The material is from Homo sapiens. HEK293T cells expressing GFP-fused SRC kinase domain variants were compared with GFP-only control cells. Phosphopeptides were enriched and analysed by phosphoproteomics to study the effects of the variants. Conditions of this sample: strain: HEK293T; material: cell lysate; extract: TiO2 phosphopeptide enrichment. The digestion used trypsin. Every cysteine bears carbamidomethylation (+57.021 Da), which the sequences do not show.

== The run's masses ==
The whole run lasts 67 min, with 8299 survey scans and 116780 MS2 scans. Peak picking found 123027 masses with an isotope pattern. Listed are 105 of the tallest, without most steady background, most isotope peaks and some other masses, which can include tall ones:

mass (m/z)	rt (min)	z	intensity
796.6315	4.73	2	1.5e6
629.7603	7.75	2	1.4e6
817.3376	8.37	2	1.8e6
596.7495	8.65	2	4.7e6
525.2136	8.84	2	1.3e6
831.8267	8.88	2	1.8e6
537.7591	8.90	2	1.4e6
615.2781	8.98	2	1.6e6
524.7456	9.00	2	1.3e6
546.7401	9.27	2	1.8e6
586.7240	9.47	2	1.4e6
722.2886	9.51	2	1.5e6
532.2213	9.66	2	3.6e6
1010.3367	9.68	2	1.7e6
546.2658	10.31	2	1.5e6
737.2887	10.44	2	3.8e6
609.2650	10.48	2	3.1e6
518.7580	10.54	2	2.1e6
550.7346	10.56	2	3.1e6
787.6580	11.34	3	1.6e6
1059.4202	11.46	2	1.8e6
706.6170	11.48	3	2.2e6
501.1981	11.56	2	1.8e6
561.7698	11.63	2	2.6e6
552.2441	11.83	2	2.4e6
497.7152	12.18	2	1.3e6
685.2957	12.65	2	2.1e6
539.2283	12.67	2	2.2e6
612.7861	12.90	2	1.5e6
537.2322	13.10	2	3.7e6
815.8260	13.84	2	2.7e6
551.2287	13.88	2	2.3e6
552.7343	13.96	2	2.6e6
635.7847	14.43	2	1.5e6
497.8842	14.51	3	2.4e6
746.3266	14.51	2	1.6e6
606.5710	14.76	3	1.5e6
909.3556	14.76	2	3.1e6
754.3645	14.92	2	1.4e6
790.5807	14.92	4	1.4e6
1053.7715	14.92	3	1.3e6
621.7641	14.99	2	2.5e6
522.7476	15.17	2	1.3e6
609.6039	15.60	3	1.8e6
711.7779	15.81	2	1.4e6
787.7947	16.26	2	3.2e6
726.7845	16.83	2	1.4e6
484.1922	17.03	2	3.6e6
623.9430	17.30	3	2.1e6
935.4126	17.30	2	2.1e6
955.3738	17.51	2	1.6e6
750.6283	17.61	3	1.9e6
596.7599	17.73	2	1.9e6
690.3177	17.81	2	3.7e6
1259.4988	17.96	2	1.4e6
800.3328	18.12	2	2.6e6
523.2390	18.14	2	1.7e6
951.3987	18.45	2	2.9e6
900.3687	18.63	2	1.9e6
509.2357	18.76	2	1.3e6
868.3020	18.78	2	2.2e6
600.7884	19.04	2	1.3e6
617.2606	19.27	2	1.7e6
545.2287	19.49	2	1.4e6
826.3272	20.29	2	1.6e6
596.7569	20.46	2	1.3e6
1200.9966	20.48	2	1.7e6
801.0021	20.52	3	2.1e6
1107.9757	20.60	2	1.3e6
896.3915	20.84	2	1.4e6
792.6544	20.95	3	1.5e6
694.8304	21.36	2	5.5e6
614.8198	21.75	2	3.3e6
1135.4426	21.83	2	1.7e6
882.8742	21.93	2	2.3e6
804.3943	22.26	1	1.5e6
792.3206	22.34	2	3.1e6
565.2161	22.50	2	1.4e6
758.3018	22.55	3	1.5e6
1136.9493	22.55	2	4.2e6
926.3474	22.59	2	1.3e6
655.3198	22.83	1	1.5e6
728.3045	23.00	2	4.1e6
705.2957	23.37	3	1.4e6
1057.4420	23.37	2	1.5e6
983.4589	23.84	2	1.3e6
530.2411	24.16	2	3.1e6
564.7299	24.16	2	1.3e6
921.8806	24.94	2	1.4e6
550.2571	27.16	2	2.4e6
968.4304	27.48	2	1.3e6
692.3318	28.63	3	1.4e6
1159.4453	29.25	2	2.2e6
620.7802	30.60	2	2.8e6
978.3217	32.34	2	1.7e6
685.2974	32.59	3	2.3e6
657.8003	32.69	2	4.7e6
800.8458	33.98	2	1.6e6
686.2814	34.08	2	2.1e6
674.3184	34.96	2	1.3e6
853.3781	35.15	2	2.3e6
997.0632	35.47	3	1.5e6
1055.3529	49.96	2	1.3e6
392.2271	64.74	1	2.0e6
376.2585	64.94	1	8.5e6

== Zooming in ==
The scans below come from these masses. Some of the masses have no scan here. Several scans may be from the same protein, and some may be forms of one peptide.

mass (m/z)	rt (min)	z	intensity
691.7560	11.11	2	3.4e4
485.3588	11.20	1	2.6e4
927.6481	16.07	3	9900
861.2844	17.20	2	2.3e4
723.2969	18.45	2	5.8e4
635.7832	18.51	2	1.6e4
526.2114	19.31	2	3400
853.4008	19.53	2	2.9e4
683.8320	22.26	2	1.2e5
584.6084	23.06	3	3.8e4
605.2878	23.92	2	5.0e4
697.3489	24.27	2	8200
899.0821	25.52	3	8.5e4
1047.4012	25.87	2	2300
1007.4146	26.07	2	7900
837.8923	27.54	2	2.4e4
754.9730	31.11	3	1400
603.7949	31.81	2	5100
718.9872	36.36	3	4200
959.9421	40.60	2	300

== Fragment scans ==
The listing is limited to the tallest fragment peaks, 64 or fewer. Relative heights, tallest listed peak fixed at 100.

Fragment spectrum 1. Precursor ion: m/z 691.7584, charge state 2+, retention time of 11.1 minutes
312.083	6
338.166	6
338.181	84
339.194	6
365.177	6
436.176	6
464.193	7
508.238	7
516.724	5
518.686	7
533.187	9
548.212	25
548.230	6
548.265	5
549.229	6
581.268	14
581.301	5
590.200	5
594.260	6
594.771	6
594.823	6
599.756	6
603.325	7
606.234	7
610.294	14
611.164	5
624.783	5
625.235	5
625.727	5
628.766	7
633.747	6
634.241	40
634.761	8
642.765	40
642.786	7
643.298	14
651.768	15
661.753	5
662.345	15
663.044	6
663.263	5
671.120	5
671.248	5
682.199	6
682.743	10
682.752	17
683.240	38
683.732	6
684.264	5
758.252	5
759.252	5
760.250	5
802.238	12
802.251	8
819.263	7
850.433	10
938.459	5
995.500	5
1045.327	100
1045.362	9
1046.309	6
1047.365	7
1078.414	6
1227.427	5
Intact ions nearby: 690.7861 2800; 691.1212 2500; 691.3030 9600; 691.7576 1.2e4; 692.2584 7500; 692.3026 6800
Suggested sequence: DGDY[Phospho]RDQDYR (probable)
Source protein: RNA-binding protein 10 (RBM10, P98175)
What each peak is: 338.181 (y(2)), 581.268 (y(4)), 548.212 (y(7)(2+)), 634.241 (y(9)(2+)), 802.238 (b(6)), 1045.327 (b(8)), 625.235 (y(9)-H2O(2+)), 625.727 (y(9)-NH3(2+)), 642.765 (prec-H3PO4(2+)), 682.752 (prec-H2O(2+)), 683.240 (prec-NH3(2+))

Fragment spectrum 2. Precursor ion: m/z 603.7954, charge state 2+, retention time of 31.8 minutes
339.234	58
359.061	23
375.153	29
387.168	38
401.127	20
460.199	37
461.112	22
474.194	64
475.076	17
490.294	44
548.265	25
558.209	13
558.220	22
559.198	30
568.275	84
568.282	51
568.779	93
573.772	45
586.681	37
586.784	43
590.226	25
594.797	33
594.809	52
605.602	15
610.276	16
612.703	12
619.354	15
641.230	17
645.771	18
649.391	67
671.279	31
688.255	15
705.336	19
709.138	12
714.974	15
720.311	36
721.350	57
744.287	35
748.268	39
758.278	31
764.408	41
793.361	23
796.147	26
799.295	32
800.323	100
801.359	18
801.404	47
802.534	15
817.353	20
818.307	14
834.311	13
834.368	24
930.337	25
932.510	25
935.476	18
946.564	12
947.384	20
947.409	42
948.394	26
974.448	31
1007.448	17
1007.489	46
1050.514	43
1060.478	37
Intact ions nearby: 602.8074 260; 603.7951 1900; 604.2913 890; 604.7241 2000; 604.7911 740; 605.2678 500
Suggested sequence: AKY[Phospho]DEIFLK (secure)
Source protein: Epidermal growth factor receptor substrate 15 (EPS15, P42566)
What each peak is: 649.391 (y(5)), 764.408 (y(6)), 1007.448 (y(7)), 568.275 (y(8)(2+)), 800.323 (b(6)), 947.384 (b(7)), 474.194 (b(7)(2+)), 1060.478 (b(8)), 594.797 (prec-H2O(2+)), 568.779 (y(8)(2+) M+1)

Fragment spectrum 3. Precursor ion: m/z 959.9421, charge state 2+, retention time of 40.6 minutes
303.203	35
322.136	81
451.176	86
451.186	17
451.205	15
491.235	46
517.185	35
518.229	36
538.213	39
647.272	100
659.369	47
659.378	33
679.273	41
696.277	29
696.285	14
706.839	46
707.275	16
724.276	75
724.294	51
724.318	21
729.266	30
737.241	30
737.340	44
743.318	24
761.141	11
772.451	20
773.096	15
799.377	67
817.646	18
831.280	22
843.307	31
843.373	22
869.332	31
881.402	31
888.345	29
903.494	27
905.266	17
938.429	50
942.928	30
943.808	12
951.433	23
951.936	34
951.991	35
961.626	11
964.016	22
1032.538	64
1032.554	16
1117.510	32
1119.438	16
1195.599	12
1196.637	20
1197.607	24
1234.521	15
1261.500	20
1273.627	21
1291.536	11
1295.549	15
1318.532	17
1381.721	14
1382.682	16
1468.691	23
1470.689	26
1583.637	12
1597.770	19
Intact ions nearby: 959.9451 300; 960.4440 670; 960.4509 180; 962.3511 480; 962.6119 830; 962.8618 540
Suggested sequence: TGYESGEYEMLGEGLGVK (secure)
Source protein: Dynactin subunit 2 (DCTN2, Q13561)
What each peak is: 303.203 (y(3)), 659.369 (y(7)), 772.451 (y(8)), 903.494 (y(9)), 1032.538 (y(10)), 1195.599 (y(11)), 1468.691 (y(14)), 799.377 (y(15)(2+)), 322.136 (b(3)), 451.186 (b(4)), 538.213 (b(5)), 724.276 (b(7)), 869.332 (b(8)-H2O), 696.285 (a(7)), 951.433 (prec-NH3(2+)), 951.936 (prec-NH3(2+) M+1)

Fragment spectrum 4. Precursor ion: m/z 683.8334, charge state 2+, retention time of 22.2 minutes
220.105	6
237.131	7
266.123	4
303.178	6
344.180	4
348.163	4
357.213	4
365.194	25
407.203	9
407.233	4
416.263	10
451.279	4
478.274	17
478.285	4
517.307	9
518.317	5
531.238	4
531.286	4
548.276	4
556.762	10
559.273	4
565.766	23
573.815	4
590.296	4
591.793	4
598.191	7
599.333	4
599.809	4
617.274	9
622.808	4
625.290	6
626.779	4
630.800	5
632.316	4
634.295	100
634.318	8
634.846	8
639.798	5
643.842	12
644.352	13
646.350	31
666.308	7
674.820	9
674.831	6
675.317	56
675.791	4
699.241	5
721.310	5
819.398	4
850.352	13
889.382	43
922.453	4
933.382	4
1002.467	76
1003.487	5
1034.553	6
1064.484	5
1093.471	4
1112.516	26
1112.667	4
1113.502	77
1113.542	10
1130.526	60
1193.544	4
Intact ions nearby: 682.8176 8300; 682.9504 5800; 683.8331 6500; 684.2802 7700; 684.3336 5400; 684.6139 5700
Suggested sequence: VHQLY[Phospho]ETIQR (secure)
Source protein: Dynactin subunit 2 (DCTN2, Q13561)
What each peak is: 303.178 (y(2)), 416.263 (y(3)), 517.307 (y(4)), 646.350 (y(5)), 889.382 (y(6)), 1002.467 (y(7)), 1130.526 (y(8)), 565.766 (y(8)(2+)), 634.295 (y(9)(2+)), 237.131 (b(2)), 365.194 (b(3)), 478.274 (b(4)), 721.310 (b(5)), 850.352 (b(6)), 1064.484 (b(8)), 1112.516 (y(8)-H2O), 1113.502 (y(8)-NH3), 556.762 (y(8)-H2O(2+)), 625.290 (y(9)-H2O(2+)), 348.163 (b(3)-NH3), 933.382 (b(7)-H2O), 634.846 (prec-H3PO4(2+)), 674.820 (prec-H2O(2+)), 675.317 (prec-NH3(2+)), 266.123 (internal HQ), 344.180 (internal ETI)

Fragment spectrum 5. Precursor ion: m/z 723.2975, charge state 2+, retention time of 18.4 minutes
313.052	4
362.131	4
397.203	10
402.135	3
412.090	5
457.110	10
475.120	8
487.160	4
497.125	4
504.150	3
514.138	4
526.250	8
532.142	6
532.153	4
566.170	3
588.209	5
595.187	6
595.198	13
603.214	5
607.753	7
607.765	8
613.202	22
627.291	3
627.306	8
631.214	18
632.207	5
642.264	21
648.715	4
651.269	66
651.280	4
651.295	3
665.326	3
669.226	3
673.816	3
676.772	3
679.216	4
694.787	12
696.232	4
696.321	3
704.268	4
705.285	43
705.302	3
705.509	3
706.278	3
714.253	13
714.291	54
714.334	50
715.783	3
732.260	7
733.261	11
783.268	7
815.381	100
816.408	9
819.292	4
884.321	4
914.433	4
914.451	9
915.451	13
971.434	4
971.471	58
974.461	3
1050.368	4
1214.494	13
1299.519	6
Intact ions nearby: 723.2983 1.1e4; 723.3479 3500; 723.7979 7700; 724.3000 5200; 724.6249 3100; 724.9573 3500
Suggested sequence: GSSY[Phospho]GVTSTESYK (secure)
Source protein: RNA-binding protein 10 (RBM10, P98175)
What each peak is: 397.203 (y(3)), 526.250 (y(4)), 627.306 (y(5)), 714.334 (y(6)), 815.381 (y(7)), 914.451 (y(8)), 971.471 (y(9)), 1214.494 (y(10)), 607.753 (y(10)(2+)), 651.269 (y(11)(2+)), 694.787 (y(12)(2+)), 475.120 (b(4)), 532.142 (b(5)), 631.214 (b(6)), 732.260 (b(7)), 819.292 (b(8)), 696.321 (y(6)-H2O), 642.264 (y(11)-H2O(2+)), 457.110 (b(4)-H2O), 514.138 (b(5)-H2O), 613.202 (b(6)-H2O), 714.253 (b(7)-H2O), 504.150 (a(5)), 603.214 (a(6)), 704.268 (a(7)), 714.291 (prec-H2O(2+)), 487.160 (internal SY[Phospho]GV)

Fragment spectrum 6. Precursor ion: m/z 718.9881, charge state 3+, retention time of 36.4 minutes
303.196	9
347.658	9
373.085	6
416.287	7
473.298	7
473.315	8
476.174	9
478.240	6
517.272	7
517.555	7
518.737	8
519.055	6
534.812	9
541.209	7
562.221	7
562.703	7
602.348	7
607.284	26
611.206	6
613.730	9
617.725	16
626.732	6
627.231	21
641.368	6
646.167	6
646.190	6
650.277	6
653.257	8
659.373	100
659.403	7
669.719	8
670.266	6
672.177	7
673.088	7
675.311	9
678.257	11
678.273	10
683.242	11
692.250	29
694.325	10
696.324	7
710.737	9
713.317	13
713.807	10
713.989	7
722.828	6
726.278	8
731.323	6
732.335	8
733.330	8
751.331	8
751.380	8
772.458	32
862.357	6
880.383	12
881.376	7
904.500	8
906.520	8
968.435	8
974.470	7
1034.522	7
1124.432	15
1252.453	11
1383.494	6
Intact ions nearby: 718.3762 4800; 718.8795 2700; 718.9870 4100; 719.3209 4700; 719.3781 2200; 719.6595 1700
Suggested sequence: RTGYESGEY[Phospho]EMLGEGLGVK (secure)
Source protein: Dynactin subunit 2 (DCTN2, Q13561)
What each peak is: 416.287 (y(4)), 473.315 (y(5)), 602.348 (y(6)), 659.373 (y(7)), 772.458 (y(8)), 731.323 (y(13)(2+)), 478.240 (b(4)), 607.284 (b(5)), 694.325 (b(6)), 347.658 (b(6)(2+)), 751.331 (b(7)), 880.383 (b(8)), 1252.453 (b(10)), 626.732 (b(10)(2+)), 1383.494 (b(11)), 692.250 (b(11)(2+)), 641.368 (y(7)-H2O), 733.330 (b(7)-H2O), 862.357 (b(8)-H2O), 617.725 (b(10)-H2O(2+)), 683.242 (b(11)-H2O(2+)), 713.317 (prec-NH3(3+))

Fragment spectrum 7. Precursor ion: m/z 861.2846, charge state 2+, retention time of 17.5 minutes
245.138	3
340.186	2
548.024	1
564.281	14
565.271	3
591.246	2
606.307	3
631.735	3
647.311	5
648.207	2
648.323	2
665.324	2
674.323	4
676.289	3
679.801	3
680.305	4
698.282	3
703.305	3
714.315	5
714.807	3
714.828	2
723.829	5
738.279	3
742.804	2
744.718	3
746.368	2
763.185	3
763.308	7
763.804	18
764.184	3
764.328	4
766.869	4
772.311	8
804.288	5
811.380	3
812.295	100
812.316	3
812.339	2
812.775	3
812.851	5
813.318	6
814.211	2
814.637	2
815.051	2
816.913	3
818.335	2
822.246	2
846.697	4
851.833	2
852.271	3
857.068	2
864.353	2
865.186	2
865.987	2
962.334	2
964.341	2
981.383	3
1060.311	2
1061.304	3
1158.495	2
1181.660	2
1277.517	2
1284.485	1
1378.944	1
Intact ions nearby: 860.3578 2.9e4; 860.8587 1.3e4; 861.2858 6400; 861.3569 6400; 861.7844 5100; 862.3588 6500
Suggested sequence: LTESCCS[Phospho]S[Phospho]DAFER (outside chance); LTES[Phospho]CCSS[Phospho]DAFER (outside chance); LT[Phospho]ESCCSS[Phospho]DAFER (outside chance)
Positional isomers that this scan does not fully resolve.
Source protein: TATA element modulatory factor (TMF1, P82094), if the peptide is right
What each peak is (first sequence): 804.288 (y(6)), 591.246 (b(5)), 812.295 (prec-H3PO4(2+)), 852.271 (prec-H2O(2+))

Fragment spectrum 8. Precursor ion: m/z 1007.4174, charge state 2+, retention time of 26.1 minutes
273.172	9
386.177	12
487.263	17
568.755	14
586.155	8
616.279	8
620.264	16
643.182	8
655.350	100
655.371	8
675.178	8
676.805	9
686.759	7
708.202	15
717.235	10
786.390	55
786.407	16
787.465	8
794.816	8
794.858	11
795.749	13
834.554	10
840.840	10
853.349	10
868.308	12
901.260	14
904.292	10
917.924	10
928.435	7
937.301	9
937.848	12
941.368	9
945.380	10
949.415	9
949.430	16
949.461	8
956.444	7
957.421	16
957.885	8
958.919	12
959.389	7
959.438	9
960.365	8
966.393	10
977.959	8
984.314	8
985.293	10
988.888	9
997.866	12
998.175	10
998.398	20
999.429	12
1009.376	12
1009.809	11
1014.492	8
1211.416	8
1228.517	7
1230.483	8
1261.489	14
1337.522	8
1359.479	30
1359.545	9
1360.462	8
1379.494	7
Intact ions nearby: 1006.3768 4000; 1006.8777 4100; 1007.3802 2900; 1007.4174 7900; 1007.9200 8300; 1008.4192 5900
Suggested sequence: NTSSDNS[Phospho]DVEVMPAQSPR (uncertain); NTSS[Phospho]DNSDVEVMPAQSPR (outside chance); NTS[Phospho]SDNSDVEVMPAQSPR (outside chance); NT[Phospho]SSDNSDVEVMPAQSPR (outside chance)
Positional isomers that this scan does not fully resolve.
Source protein: Chromodomain-helicase-DNA-binding protein 8 (CHD8, Q9HCK8)
What each peak is (first sequence): 487.263 (y(4)), 655.350 (y(6)), 786.390 (y(7)), 1014.492 (y(9)), 901.260 (b(8)), 1359.479 (b(12)), 1211.416 (b(11)-NH3), 1261.489 (b(12)-H3PO4), 998.398 (prec-H2O(2+))

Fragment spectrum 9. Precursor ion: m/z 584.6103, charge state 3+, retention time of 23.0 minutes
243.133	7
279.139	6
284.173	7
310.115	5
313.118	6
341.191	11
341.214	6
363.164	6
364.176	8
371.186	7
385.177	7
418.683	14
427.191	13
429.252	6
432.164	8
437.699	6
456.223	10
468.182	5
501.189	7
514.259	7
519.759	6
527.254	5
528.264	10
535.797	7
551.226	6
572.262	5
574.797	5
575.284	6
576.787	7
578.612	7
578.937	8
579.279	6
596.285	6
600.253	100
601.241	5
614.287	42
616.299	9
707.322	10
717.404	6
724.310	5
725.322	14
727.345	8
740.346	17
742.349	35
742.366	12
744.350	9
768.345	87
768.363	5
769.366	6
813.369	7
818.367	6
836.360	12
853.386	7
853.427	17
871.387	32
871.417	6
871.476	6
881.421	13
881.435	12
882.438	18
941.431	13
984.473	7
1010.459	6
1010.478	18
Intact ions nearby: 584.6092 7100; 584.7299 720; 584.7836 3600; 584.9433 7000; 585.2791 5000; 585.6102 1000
Suggested sequence: RTY[Phospho]VPALEQSADGHK (secure)
Source protein: RNA-binding protein 10 (RBM10, P98175)
What each peak is: 284.173 (y(2)), 341.191 (y(3)), 456.223 (y(4)), 527.254 (y(5)), 614.287 (y(6)), 742.349 (y(7)), 871.387 (y(8)), 984.473 (y(9)), 528.264 (y(10)(2+)), 576.787 (y(11)(2+)), 501.189 (b(3)), 600.253 (b(4)), 768.345 (b(6)), 881.435 (b(7)), 1010.478 (b(8)), 596.285 (y(6)-H2O), 725.322 (y(7)-NH3), 363.164 (y(7)-NH3(2+)), 853.386 (y(8)-H2O), 427.191 (y(8)-H2O(2+)), 572.262 (a(4)), 740.346 (a(6)), 578.612 (prec-H2O(3+)), 578.937 (prec-NH3(3+)), 243.133 (internal LE), 310.115 (internal DGH)

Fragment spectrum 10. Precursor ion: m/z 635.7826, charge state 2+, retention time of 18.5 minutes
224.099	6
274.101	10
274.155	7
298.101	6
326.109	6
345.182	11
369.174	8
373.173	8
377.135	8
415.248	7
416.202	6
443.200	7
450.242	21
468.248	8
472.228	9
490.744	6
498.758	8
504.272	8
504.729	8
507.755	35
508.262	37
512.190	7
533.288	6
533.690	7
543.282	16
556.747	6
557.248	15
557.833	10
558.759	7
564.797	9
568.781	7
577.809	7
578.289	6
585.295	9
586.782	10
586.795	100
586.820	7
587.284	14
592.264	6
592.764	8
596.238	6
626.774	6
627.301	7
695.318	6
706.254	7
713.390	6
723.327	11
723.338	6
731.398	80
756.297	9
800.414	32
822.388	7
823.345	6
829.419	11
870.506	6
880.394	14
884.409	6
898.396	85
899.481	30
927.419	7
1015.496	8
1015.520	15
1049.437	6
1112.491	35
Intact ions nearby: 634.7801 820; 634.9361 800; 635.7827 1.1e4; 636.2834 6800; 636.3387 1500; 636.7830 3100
Suggested sequence: SADVS[Phospho]PTTEGVK (secure)
Source protein: Tripartite motif-containing protein 2 (TRIM2, Q9C040)
What each peak is: 533.288 (y(5)), 731.398 (y(7)), 898.396 (y(8)), 1112.491 (y(10)), 556.747 (y(10)(2+)), 592.264 (y(11)(2+)), 274.101 (b(3)), 373.173 (b(4)), 713.390 (y(7)-H2O), 800.414 (y(8)-H3PO4), 880.394 (y(8)-H2O), 899.481 (y(9)-H3PO4), 450.242 (y(9)-H3PO4(2+)), 507.755 (y(10)-H3PO4(2+)), 543.282 (y(11)-H3PO4(2+)), 927.419 (b(10)-H3PO4), 586.795 (prec-H3PO4(2+)), 626.774 (prec-H2O(2+)), 508.262 (y(10)-H3PO4(2+) M+1), 592.764 (y(11)(2+) M+1)

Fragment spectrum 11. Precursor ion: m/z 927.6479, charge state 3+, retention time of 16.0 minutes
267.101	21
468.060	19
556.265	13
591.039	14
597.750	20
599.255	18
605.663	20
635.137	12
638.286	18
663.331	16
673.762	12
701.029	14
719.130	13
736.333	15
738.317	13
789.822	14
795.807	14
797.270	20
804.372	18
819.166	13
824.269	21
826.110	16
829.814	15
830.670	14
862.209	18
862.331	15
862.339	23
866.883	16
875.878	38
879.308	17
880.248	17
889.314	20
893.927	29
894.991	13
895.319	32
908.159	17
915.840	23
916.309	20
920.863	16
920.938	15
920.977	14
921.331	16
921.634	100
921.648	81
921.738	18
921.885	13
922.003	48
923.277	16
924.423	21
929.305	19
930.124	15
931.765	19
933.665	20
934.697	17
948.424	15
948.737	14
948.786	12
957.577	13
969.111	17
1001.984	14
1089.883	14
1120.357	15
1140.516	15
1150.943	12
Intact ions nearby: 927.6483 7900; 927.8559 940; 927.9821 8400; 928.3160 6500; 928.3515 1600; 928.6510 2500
Suggested sequence: unassigned

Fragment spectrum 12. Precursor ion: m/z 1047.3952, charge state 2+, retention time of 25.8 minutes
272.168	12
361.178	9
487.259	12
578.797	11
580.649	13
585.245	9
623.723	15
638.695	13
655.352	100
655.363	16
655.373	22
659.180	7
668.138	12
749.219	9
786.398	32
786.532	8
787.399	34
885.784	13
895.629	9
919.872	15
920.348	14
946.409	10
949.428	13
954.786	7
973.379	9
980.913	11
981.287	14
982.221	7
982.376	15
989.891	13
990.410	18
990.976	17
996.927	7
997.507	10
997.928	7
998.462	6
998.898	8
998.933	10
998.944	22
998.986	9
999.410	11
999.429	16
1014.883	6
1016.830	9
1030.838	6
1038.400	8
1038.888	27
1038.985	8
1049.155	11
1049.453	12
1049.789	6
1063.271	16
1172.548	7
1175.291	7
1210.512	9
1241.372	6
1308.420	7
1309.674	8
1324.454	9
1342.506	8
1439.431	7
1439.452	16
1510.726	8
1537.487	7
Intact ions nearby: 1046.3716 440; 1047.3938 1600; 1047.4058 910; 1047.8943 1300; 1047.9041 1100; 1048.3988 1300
Suggested sequence: NTSS[Phospho]DNS[Phospho]DVEVMPAQSPR (outside chance); NT[Phospho]SSDNS[Phospho]DVEVMPAQSPR (outside chance); NTS[Phospho]SDNS[Phospho]DVEVMPAQSPR (outside chance); NTS[Phospho]S[Phospho]DNSDVEVMPAQSPR (outside chance)
Positional isomers that this scan does not fully resolve.
Source protein: Chromodomain-helicase-DNA-binding protein 8 (CHD8, Q9HCK8), if the peptide is right
What each peak is (first sequence): 272.168 (y(2)), 487.259 (y(4)), 655.352 (y(6)), 786.398 (y(7)), 1308.420 (b(11)), 1439.452 (b(12)), 1063.271 (b(9)-NH3), 1038.400 (prec-H2O(2+)), 1038.888 (prec-NH3(2+))

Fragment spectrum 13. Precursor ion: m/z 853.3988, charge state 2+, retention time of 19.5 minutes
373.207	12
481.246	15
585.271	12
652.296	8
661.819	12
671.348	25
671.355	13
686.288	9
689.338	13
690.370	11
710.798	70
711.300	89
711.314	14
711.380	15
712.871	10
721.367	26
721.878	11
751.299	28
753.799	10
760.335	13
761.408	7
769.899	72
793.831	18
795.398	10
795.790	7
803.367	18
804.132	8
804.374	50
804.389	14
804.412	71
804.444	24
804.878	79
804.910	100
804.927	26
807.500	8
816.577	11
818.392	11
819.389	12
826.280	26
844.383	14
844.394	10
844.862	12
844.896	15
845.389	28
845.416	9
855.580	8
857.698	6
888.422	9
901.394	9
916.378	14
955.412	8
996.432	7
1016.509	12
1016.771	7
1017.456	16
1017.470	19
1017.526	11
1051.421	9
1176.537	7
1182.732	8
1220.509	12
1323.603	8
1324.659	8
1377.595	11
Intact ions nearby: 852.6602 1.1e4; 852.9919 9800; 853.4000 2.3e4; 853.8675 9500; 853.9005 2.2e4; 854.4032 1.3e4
Suggested sequence: S[Phospho]PTPVKPTEPCTPSK (probable)
Source protein: BCL-6 corepressor-like protein 1 (BCORL1, Q5H9F3)
What each peak is: 689.338 (y(6)), 721.367 (y(13)(2+)), 769.899 (y(14)(2+)), 888.422 (b(8)), 1017.470 (b(9)), 901.394 (y(8)-H2O), 712.871 (y(13)-NH3(2+)), 804.412 (prec-H3PO4(2+)), 844.394 (prec-H2O(2+)), 844.896 (prec-NH3(2+)), 804.910 (prec-H3PO4(2+) M+1)

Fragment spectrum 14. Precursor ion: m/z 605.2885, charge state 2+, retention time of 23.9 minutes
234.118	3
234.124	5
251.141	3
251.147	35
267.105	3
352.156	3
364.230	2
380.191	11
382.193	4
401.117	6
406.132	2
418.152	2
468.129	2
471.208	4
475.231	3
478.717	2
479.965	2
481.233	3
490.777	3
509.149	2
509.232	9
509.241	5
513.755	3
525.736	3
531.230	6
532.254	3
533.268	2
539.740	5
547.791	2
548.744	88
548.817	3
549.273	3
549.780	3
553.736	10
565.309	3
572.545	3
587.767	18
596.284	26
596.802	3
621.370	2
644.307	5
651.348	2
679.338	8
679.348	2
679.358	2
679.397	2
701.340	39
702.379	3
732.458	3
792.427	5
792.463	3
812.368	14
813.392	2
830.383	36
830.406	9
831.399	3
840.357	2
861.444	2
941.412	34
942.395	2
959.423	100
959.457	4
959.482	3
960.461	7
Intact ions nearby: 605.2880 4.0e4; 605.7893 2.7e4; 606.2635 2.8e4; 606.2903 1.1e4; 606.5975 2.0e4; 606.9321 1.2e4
Suggested sequence: LHEEGIIY[Phospho]R (secure)
Source protein: Valine--tRNA ligase (VARS1, P26640)
What each peak is: 418.152 (y(2)), 531.230 (y(3)), 644.307 (y(4)), 701.340 (y(5)), 830.383 (y(6)), 959.423 (y(7)), 548.744 (y(8)(2+)), 251.147 (b(2)), 380.191 (b(3)), 509.232 (b(4)), 679.338 (b(6)), 792.427 (b(7)), 401.117 (y(2)-NH3), 812.368 (y(6)-H2O), 941.412 (y(7)-H2O), 942.395 (y(7)-NH3), 471.208 (y(7)-H2O(2+)), 539.740 (y(8)-H2O(2+)), 651.348 (a(6)), 596.284 (prec-H2O(2+))

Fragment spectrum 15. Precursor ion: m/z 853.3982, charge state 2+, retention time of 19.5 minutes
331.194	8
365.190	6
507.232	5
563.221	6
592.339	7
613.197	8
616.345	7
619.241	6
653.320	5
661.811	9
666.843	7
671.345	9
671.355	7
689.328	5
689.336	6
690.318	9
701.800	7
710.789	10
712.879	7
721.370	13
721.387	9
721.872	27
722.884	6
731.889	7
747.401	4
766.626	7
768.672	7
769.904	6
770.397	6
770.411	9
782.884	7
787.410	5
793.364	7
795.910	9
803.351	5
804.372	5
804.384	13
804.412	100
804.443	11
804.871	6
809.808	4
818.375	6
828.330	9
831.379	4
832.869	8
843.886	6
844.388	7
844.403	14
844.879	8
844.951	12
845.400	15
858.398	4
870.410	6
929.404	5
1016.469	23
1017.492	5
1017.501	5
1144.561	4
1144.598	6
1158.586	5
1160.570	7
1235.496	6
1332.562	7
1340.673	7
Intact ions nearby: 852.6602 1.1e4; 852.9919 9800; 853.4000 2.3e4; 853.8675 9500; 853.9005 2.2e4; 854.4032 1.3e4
The same precursor as scan 13 and at about the same time. The peaks in common include scan 13's y(6), y(13)(2+) and y(14)(2+).
Suggested sequence: S[Phospho]PTPVKPTEPCTPSK (secure)
Source protein: BCL-6 corepressor-like protein 1 (BCORL1, Q5H9F3)
What each peak is: 331.194 (y(3)), 689.328 (y(6)), 818.375 (y(7)), 1016.469 (y(9)), 1144.561 (y(10)), 1340.673 (y(12)), 721.370 (y(13)(2+)), 769.904 (y(14)(2+)), 690.318 (b(6)), 592.339 (b(6)-H3PO4), 870.410 (b(8)-H2O), 804.412 (prec-H3PO4(2+)), 844.388 (prec-H2O(2+)), 844.879 (prec-NH3(2+)), 770.411 (y(14)(2+) M+1)

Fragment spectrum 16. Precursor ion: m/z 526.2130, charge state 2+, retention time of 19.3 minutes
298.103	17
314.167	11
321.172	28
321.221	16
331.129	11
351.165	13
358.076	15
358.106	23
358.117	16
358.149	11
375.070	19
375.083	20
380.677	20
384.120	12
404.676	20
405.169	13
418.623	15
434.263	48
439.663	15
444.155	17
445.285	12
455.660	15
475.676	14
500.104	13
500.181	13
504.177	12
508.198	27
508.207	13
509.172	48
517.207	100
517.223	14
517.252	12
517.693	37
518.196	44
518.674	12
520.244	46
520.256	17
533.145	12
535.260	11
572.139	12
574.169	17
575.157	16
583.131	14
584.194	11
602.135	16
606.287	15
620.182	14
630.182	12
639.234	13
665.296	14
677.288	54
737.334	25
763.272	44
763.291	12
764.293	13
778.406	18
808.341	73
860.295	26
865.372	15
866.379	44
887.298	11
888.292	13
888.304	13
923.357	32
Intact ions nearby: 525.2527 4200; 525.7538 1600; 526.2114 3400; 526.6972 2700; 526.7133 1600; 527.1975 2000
Suggested sequence: QDMY[Phospho]LSSK (secure)
Source protein: DmX-like protein 1 (DMXL1, Q9Y485)
What each peak is: 321.172 (y(3)), 434.263 (y(4)), 677.288 (y(5)), 808.341 (y(6)), 404.676 (y(6)(2+)), 923.357 (y(7)), 358.106 (b(3)-NH3), 887.298 (b(7)-H2O), 888.292 (b(7)-NH3), 517.207 (prec-H2O(2+)), 517.693 (prec-NH3(2+)), 444.155 (internal Y[Phospho]LS), 518.196 (prec-NH3(2+) M+1), 888.304 (b(7)-H2O M+1)

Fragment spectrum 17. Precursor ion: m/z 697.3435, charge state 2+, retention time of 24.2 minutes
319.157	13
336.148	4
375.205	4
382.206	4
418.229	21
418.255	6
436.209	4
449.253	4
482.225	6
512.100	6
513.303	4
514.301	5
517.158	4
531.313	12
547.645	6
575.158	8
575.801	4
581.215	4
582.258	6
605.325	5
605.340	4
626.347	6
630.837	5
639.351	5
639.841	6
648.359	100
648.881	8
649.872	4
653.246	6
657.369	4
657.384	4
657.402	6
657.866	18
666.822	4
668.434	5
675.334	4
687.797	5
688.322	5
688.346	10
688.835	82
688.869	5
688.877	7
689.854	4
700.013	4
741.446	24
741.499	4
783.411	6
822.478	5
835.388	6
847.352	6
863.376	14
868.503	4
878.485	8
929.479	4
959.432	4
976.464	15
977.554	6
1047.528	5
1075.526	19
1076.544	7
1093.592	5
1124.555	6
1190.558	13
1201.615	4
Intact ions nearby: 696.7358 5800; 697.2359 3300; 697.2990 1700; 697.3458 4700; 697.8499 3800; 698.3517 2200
Suggested sequence: NRSNT[Phospho]PILVDGK (favoured); NRS[Phospho]NTPILVDGK (outside chance)
Positional isomers that this scan does not fully resolve.
Source protein: Glucose-6-phosphate isomerase (GPI, P06744)
What each peak is (first sequence): 319.157 (y(3)), 418.229 (y(4)), 531.313 (y(5)), 741.446 (y(7)), 653.246 (b(5)), 863.376 (b(7)), 976.464 (b(8)), 1075.526 (b(9)), 1190.558 (b(10)), 513.303 (y(5)-H2O), 878.485 (b(8)-H3PO4), 959.432 (b(8)-NH3), 977.554 (b(9)-H3PO4), 1047.528 (a(9)), 648.359 (prec-H3PO4(2+)), 688.346 (prec-H2O(2+)), 688.835 (prec-NH3(2+))

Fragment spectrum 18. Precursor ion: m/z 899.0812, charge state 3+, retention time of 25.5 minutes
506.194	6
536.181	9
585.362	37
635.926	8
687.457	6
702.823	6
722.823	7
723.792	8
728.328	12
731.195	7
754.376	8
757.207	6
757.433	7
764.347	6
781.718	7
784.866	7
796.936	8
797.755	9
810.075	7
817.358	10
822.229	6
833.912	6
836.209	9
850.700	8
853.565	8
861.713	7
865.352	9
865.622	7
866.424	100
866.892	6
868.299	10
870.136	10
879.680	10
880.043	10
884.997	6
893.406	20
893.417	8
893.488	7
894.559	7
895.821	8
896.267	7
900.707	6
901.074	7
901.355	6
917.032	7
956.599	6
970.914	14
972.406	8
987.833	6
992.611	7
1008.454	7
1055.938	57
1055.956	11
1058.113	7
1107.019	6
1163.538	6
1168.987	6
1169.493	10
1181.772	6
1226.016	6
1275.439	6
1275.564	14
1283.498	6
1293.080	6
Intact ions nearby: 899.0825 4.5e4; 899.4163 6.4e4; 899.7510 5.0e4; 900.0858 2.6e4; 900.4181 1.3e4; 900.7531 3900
Suggested sequence: LGADESEEEGRRGS[Phospho]LSNAGDPEIVK (outside chance); LGADES[Phospho]EEEGRRGSLSNAGDPEIVK (outside chance)
Positional isomers that this scan does not fully resolve.
Source protein: Nardilysin (NRDC, O43847), if the peptide is right
What each peak is (first sequence): 585.362 (y(5)), 1055.938 (b(20)(2+)), 1168.987 (b(22)(2+)), 728.328 (b(14)-H3PO4(2+)), 784.866 (b(15)-H3PO4(2+)), 866.424 (prec-H3PO4(3+)), 893.406 (prec-NH3(3+)), 1169.493 (b(22)(2+) M+1)

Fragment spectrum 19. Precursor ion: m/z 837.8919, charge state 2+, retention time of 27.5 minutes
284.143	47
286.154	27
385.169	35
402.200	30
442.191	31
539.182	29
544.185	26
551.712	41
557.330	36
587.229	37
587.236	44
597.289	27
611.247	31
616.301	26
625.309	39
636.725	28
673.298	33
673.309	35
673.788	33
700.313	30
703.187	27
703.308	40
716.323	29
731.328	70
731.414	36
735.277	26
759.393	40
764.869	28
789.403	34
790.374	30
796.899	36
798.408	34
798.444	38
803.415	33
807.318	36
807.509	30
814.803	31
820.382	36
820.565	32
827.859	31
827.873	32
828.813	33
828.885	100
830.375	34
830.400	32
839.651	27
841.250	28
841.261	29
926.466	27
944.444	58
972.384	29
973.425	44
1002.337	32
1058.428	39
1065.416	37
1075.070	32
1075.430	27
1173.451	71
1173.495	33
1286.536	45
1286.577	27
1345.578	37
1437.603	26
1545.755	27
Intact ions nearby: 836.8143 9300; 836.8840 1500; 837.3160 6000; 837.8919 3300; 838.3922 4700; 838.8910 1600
Suggested sequence: RESATADAGY[Phospho]AILEK (secure)
Source protein: RNA-binding protein 10 (RBM10, P98175)
What each peak is: 944.444 (y(8)), 616.301 (b(6)), 731.328 (b(7)), 551.712 (b(10)(2+)), 1173.451 (b(11)), 587.229 (b(11)(2+)), 1286.536 (b(12)), 700.313 (b(13)(2+)), 828.885 (prec-H2O(2+))

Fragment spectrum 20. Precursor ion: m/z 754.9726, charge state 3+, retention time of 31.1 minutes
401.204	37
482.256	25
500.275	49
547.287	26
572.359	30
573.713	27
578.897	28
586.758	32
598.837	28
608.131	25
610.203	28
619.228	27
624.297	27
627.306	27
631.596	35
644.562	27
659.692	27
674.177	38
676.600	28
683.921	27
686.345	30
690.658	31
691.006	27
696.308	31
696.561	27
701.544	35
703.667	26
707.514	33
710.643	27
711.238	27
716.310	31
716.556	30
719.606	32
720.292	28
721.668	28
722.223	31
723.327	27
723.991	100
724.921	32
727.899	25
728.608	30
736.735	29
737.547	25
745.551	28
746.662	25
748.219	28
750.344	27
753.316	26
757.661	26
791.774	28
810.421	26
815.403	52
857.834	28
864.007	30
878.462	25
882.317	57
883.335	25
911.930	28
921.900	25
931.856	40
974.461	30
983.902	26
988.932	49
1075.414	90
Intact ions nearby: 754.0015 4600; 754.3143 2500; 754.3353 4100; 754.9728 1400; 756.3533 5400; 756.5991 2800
Suggested sequence: LSEAVWQPEEHY[Phospho]SSS[Phospho]PEK (outside chance); LSEAVWQPEEHYS[Phospho]SS[Phospho]PEK (outside chance); LSEAVWQPEEHYSS[Phospho]S[Phospho]PEK (outside chance); LSEAVWQPEEHY[Phospho]SS[Phospho]SPEK (outside chance)
Positional isomers that this scan does not fully resolve.
Source protein: DmX-like protein 1 (DMXL1, Q9Y485), if the peptide is right
What each peak is (first sequence): 882.317 (y(13)(2+)), 931.856 (y(14)(2+)), 1075.414 (y(17)(2+)), 401.204 (b(4)), 500.275 (b(5)), 686.345 (b(6)), 610.203 (y(5)-NH3), 482.256 (b(5)-H2O)

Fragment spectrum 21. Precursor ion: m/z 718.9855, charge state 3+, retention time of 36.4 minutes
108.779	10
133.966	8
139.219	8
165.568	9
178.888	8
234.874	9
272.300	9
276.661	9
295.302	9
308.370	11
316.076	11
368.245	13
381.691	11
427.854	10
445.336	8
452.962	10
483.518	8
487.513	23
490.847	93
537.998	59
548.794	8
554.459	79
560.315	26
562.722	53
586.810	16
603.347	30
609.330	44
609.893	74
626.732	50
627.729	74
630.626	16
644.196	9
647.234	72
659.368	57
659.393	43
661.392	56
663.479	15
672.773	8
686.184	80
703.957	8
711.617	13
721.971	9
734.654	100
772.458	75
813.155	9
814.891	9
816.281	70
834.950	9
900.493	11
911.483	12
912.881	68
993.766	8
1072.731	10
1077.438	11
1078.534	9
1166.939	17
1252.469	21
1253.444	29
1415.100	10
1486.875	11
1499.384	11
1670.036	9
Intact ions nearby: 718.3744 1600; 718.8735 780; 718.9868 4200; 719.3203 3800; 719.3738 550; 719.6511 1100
Suggested sequence: RTGYESGEY[Phospho]EMLGEGLGVK (outside chance); RTGY[Phospho]ESGEYEMLGEGLGVK (outside chance)
Positional isomers that this scan does not fully resolve.
Source protein: Dynactin subunit 2 (DCTN2, Q13561), if the peptide is right
What each peak is (first sequence): 659.368 (y(7)), 772.458 (y(8)), 1252.469 (b(10)), 626.732 (b(10)(2+))

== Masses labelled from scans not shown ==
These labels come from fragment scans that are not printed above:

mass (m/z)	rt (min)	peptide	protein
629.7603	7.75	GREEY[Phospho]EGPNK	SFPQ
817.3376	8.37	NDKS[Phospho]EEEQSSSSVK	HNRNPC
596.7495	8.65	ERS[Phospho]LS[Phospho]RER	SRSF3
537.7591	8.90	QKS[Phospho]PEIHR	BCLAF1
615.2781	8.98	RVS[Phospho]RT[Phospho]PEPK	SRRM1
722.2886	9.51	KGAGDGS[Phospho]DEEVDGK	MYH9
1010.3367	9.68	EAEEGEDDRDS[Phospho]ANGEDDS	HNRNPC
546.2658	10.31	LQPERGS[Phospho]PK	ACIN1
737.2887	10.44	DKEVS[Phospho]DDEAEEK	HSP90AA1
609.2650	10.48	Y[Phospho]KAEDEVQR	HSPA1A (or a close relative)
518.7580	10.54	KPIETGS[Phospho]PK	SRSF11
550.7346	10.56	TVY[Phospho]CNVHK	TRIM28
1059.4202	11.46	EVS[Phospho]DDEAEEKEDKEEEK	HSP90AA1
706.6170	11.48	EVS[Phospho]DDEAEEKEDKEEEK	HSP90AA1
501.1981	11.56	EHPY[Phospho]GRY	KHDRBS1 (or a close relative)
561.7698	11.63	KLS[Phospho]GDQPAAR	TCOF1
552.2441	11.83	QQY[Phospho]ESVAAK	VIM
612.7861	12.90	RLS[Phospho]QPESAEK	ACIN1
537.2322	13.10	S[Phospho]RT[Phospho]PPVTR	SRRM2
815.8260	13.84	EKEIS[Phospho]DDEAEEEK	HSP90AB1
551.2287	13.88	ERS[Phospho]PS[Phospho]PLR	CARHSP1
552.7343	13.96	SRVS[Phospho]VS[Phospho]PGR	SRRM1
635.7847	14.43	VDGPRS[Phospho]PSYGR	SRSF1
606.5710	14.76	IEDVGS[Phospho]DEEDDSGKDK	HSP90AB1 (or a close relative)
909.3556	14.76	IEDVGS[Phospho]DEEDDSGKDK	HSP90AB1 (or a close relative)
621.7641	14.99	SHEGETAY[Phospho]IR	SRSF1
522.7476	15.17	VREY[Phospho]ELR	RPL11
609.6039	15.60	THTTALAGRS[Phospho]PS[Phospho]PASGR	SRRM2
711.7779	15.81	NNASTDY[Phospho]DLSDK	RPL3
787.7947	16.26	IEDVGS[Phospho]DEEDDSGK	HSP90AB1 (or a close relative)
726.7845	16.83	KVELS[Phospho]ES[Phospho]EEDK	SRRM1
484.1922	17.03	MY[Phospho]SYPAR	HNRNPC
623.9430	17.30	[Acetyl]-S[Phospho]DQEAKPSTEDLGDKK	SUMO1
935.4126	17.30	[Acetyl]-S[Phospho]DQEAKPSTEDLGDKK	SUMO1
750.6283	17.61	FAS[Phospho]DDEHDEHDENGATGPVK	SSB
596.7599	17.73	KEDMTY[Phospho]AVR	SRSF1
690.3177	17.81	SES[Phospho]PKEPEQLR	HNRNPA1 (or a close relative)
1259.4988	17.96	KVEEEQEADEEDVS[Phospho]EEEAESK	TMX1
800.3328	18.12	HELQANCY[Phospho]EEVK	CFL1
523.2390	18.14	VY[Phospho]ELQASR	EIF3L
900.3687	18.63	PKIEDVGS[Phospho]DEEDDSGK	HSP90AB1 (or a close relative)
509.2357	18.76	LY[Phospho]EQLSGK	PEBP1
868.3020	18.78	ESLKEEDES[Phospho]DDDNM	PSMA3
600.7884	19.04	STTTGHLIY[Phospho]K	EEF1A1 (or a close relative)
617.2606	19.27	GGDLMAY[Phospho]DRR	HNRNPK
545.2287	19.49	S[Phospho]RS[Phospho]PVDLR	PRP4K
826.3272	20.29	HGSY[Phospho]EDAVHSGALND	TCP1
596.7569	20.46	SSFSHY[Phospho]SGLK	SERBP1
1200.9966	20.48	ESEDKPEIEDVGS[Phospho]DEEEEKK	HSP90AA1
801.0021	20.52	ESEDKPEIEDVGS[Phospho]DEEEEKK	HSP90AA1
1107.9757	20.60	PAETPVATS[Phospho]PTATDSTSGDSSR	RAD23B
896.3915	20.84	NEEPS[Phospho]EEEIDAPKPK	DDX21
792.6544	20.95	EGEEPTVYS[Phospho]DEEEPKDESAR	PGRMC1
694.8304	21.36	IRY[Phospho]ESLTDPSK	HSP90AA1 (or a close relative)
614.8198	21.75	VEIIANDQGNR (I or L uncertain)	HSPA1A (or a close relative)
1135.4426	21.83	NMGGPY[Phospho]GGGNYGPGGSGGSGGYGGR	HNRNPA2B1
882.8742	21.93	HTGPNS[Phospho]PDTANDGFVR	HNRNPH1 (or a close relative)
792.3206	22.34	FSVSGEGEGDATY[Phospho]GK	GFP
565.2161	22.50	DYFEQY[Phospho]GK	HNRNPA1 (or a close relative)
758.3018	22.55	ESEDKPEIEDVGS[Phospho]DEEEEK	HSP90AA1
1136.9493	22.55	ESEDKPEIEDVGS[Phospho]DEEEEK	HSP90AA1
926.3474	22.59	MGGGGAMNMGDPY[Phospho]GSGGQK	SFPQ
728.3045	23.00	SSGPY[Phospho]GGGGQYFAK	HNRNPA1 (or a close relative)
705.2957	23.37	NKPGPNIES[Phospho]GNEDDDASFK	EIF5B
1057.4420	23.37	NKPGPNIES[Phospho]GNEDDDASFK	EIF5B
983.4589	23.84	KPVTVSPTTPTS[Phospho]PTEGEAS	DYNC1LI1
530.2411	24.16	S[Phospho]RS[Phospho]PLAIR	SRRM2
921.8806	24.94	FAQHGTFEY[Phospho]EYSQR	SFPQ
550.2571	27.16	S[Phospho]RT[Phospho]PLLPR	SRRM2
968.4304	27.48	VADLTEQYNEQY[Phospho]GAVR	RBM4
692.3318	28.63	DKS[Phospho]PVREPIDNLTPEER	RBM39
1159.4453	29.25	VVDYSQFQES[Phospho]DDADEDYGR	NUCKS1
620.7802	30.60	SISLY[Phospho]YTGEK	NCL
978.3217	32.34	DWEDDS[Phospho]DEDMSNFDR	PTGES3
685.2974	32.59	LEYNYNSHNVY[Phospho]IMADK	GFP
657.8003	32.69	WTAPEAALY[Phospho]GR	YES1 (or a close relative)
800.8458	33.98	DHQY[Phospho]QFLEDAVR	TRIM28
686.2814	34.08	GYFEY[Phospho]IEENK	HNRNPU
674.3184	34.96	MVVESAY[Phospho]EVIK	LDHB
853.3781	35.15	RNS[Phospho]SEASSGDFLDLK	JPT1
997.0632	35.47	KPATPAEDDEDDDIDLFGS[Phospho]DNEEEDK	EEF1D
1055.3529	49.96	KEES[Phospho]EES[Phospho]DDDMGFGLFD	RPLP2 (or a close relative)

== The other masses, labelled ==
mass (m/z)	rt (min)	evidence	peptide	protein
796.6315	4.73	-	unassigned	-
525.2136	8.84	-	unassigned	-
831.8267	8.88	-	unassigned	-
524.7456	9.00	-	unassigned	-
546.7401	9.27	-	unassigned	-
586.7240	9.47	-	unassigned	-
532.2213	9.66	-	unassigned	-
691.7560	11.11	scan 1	DGDY[Phospho]RDQDYR	RBM10
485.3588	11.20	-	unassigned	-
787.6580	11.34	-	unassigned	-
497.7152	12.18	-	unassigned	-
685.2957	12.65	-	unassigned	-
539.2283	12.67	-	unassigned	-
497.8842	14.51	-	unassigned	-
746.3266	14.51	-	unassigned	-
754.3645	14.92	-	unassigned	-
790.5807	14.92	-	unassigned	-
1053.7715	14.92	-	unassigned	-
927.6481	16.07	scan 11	unassigned	-
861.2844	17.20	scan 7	LTESCCS[Phospho]S[Phospho]DAFER (only a guess)	TMF1, if the peptide is right
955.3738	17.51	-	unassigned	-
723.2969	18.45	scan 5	GSSY[Phospho]GVTSTESYK	RBM10
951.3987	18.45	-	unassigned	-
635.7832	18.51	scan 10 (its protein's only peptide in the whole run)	SADVS[Phospho]PTTEGVK	TRIM2 (rests on one peptide)
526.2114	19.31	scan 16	QDMY[Phospho]LSSK	DMXL1
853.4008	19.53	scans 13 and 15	S[Phospho]PTPVKPTEPCTPSK	BCORL1
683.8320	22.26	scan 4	VHQLY[Phospho]ETIQR	DCTN2
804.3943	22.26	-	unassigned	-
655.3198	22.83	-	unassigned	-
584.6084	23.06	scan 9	RTY[Phospho]VPALEQSADGHK	RBM10
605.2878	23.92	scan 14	LHEEGIIY[Phospho]R	VARS1
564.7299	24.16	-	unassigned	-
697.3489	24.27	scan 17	NRSNT[Phospho]PILVDGK (site uncertain)	GPI
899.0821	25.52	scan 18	LGADESEEEGRRGS[Phospho]LSNAGDPEIVK (only a guess)	NRDC, if the peptide is right
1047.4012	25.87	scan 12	NTSS[Phospho]DNS[Phospho]DVEVMPAQSPR (only a guess)	CHD8, if the peptide is right
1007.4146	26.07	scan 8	NTSSDNS[Phospho]DVEVMPAQSPR (site uncertain)	CHD8
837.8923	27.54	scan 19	RESATADAGY[Phospho]AILEK	RBM10
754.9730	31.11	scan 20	LSEAVWQPEEHY[Phospho]SSS[Phospho]PEK (only a guess)	DMXL1, if the peptide is right
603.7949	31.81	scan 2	AKY[Phospho]DEIFLK	EPS15
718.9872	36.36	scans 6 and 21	RTGYESGEY[Phospho]EMLGEGLGVK	DCTN2
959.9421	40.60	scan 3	TGYESGEYEMLGEGLGVK	DCTN2
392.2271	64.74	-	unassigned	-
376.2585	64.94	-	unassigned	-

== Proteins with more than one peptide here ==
- Scans 1, 5, 9 and 19: 4 peptides of RNA-binding protein 10 (RBM10, P98175). These scans cover residues 99-108, 613-627, 685-699 and 903-915 of its 930 residues.
- Scans 3, 4 and 6: 3 peptides of Dynactin subunit 2 (DCTN2, Q13561). These scans cover residues 78-96 and 309-318 of its 401 residues. Scan 21 may belong here too.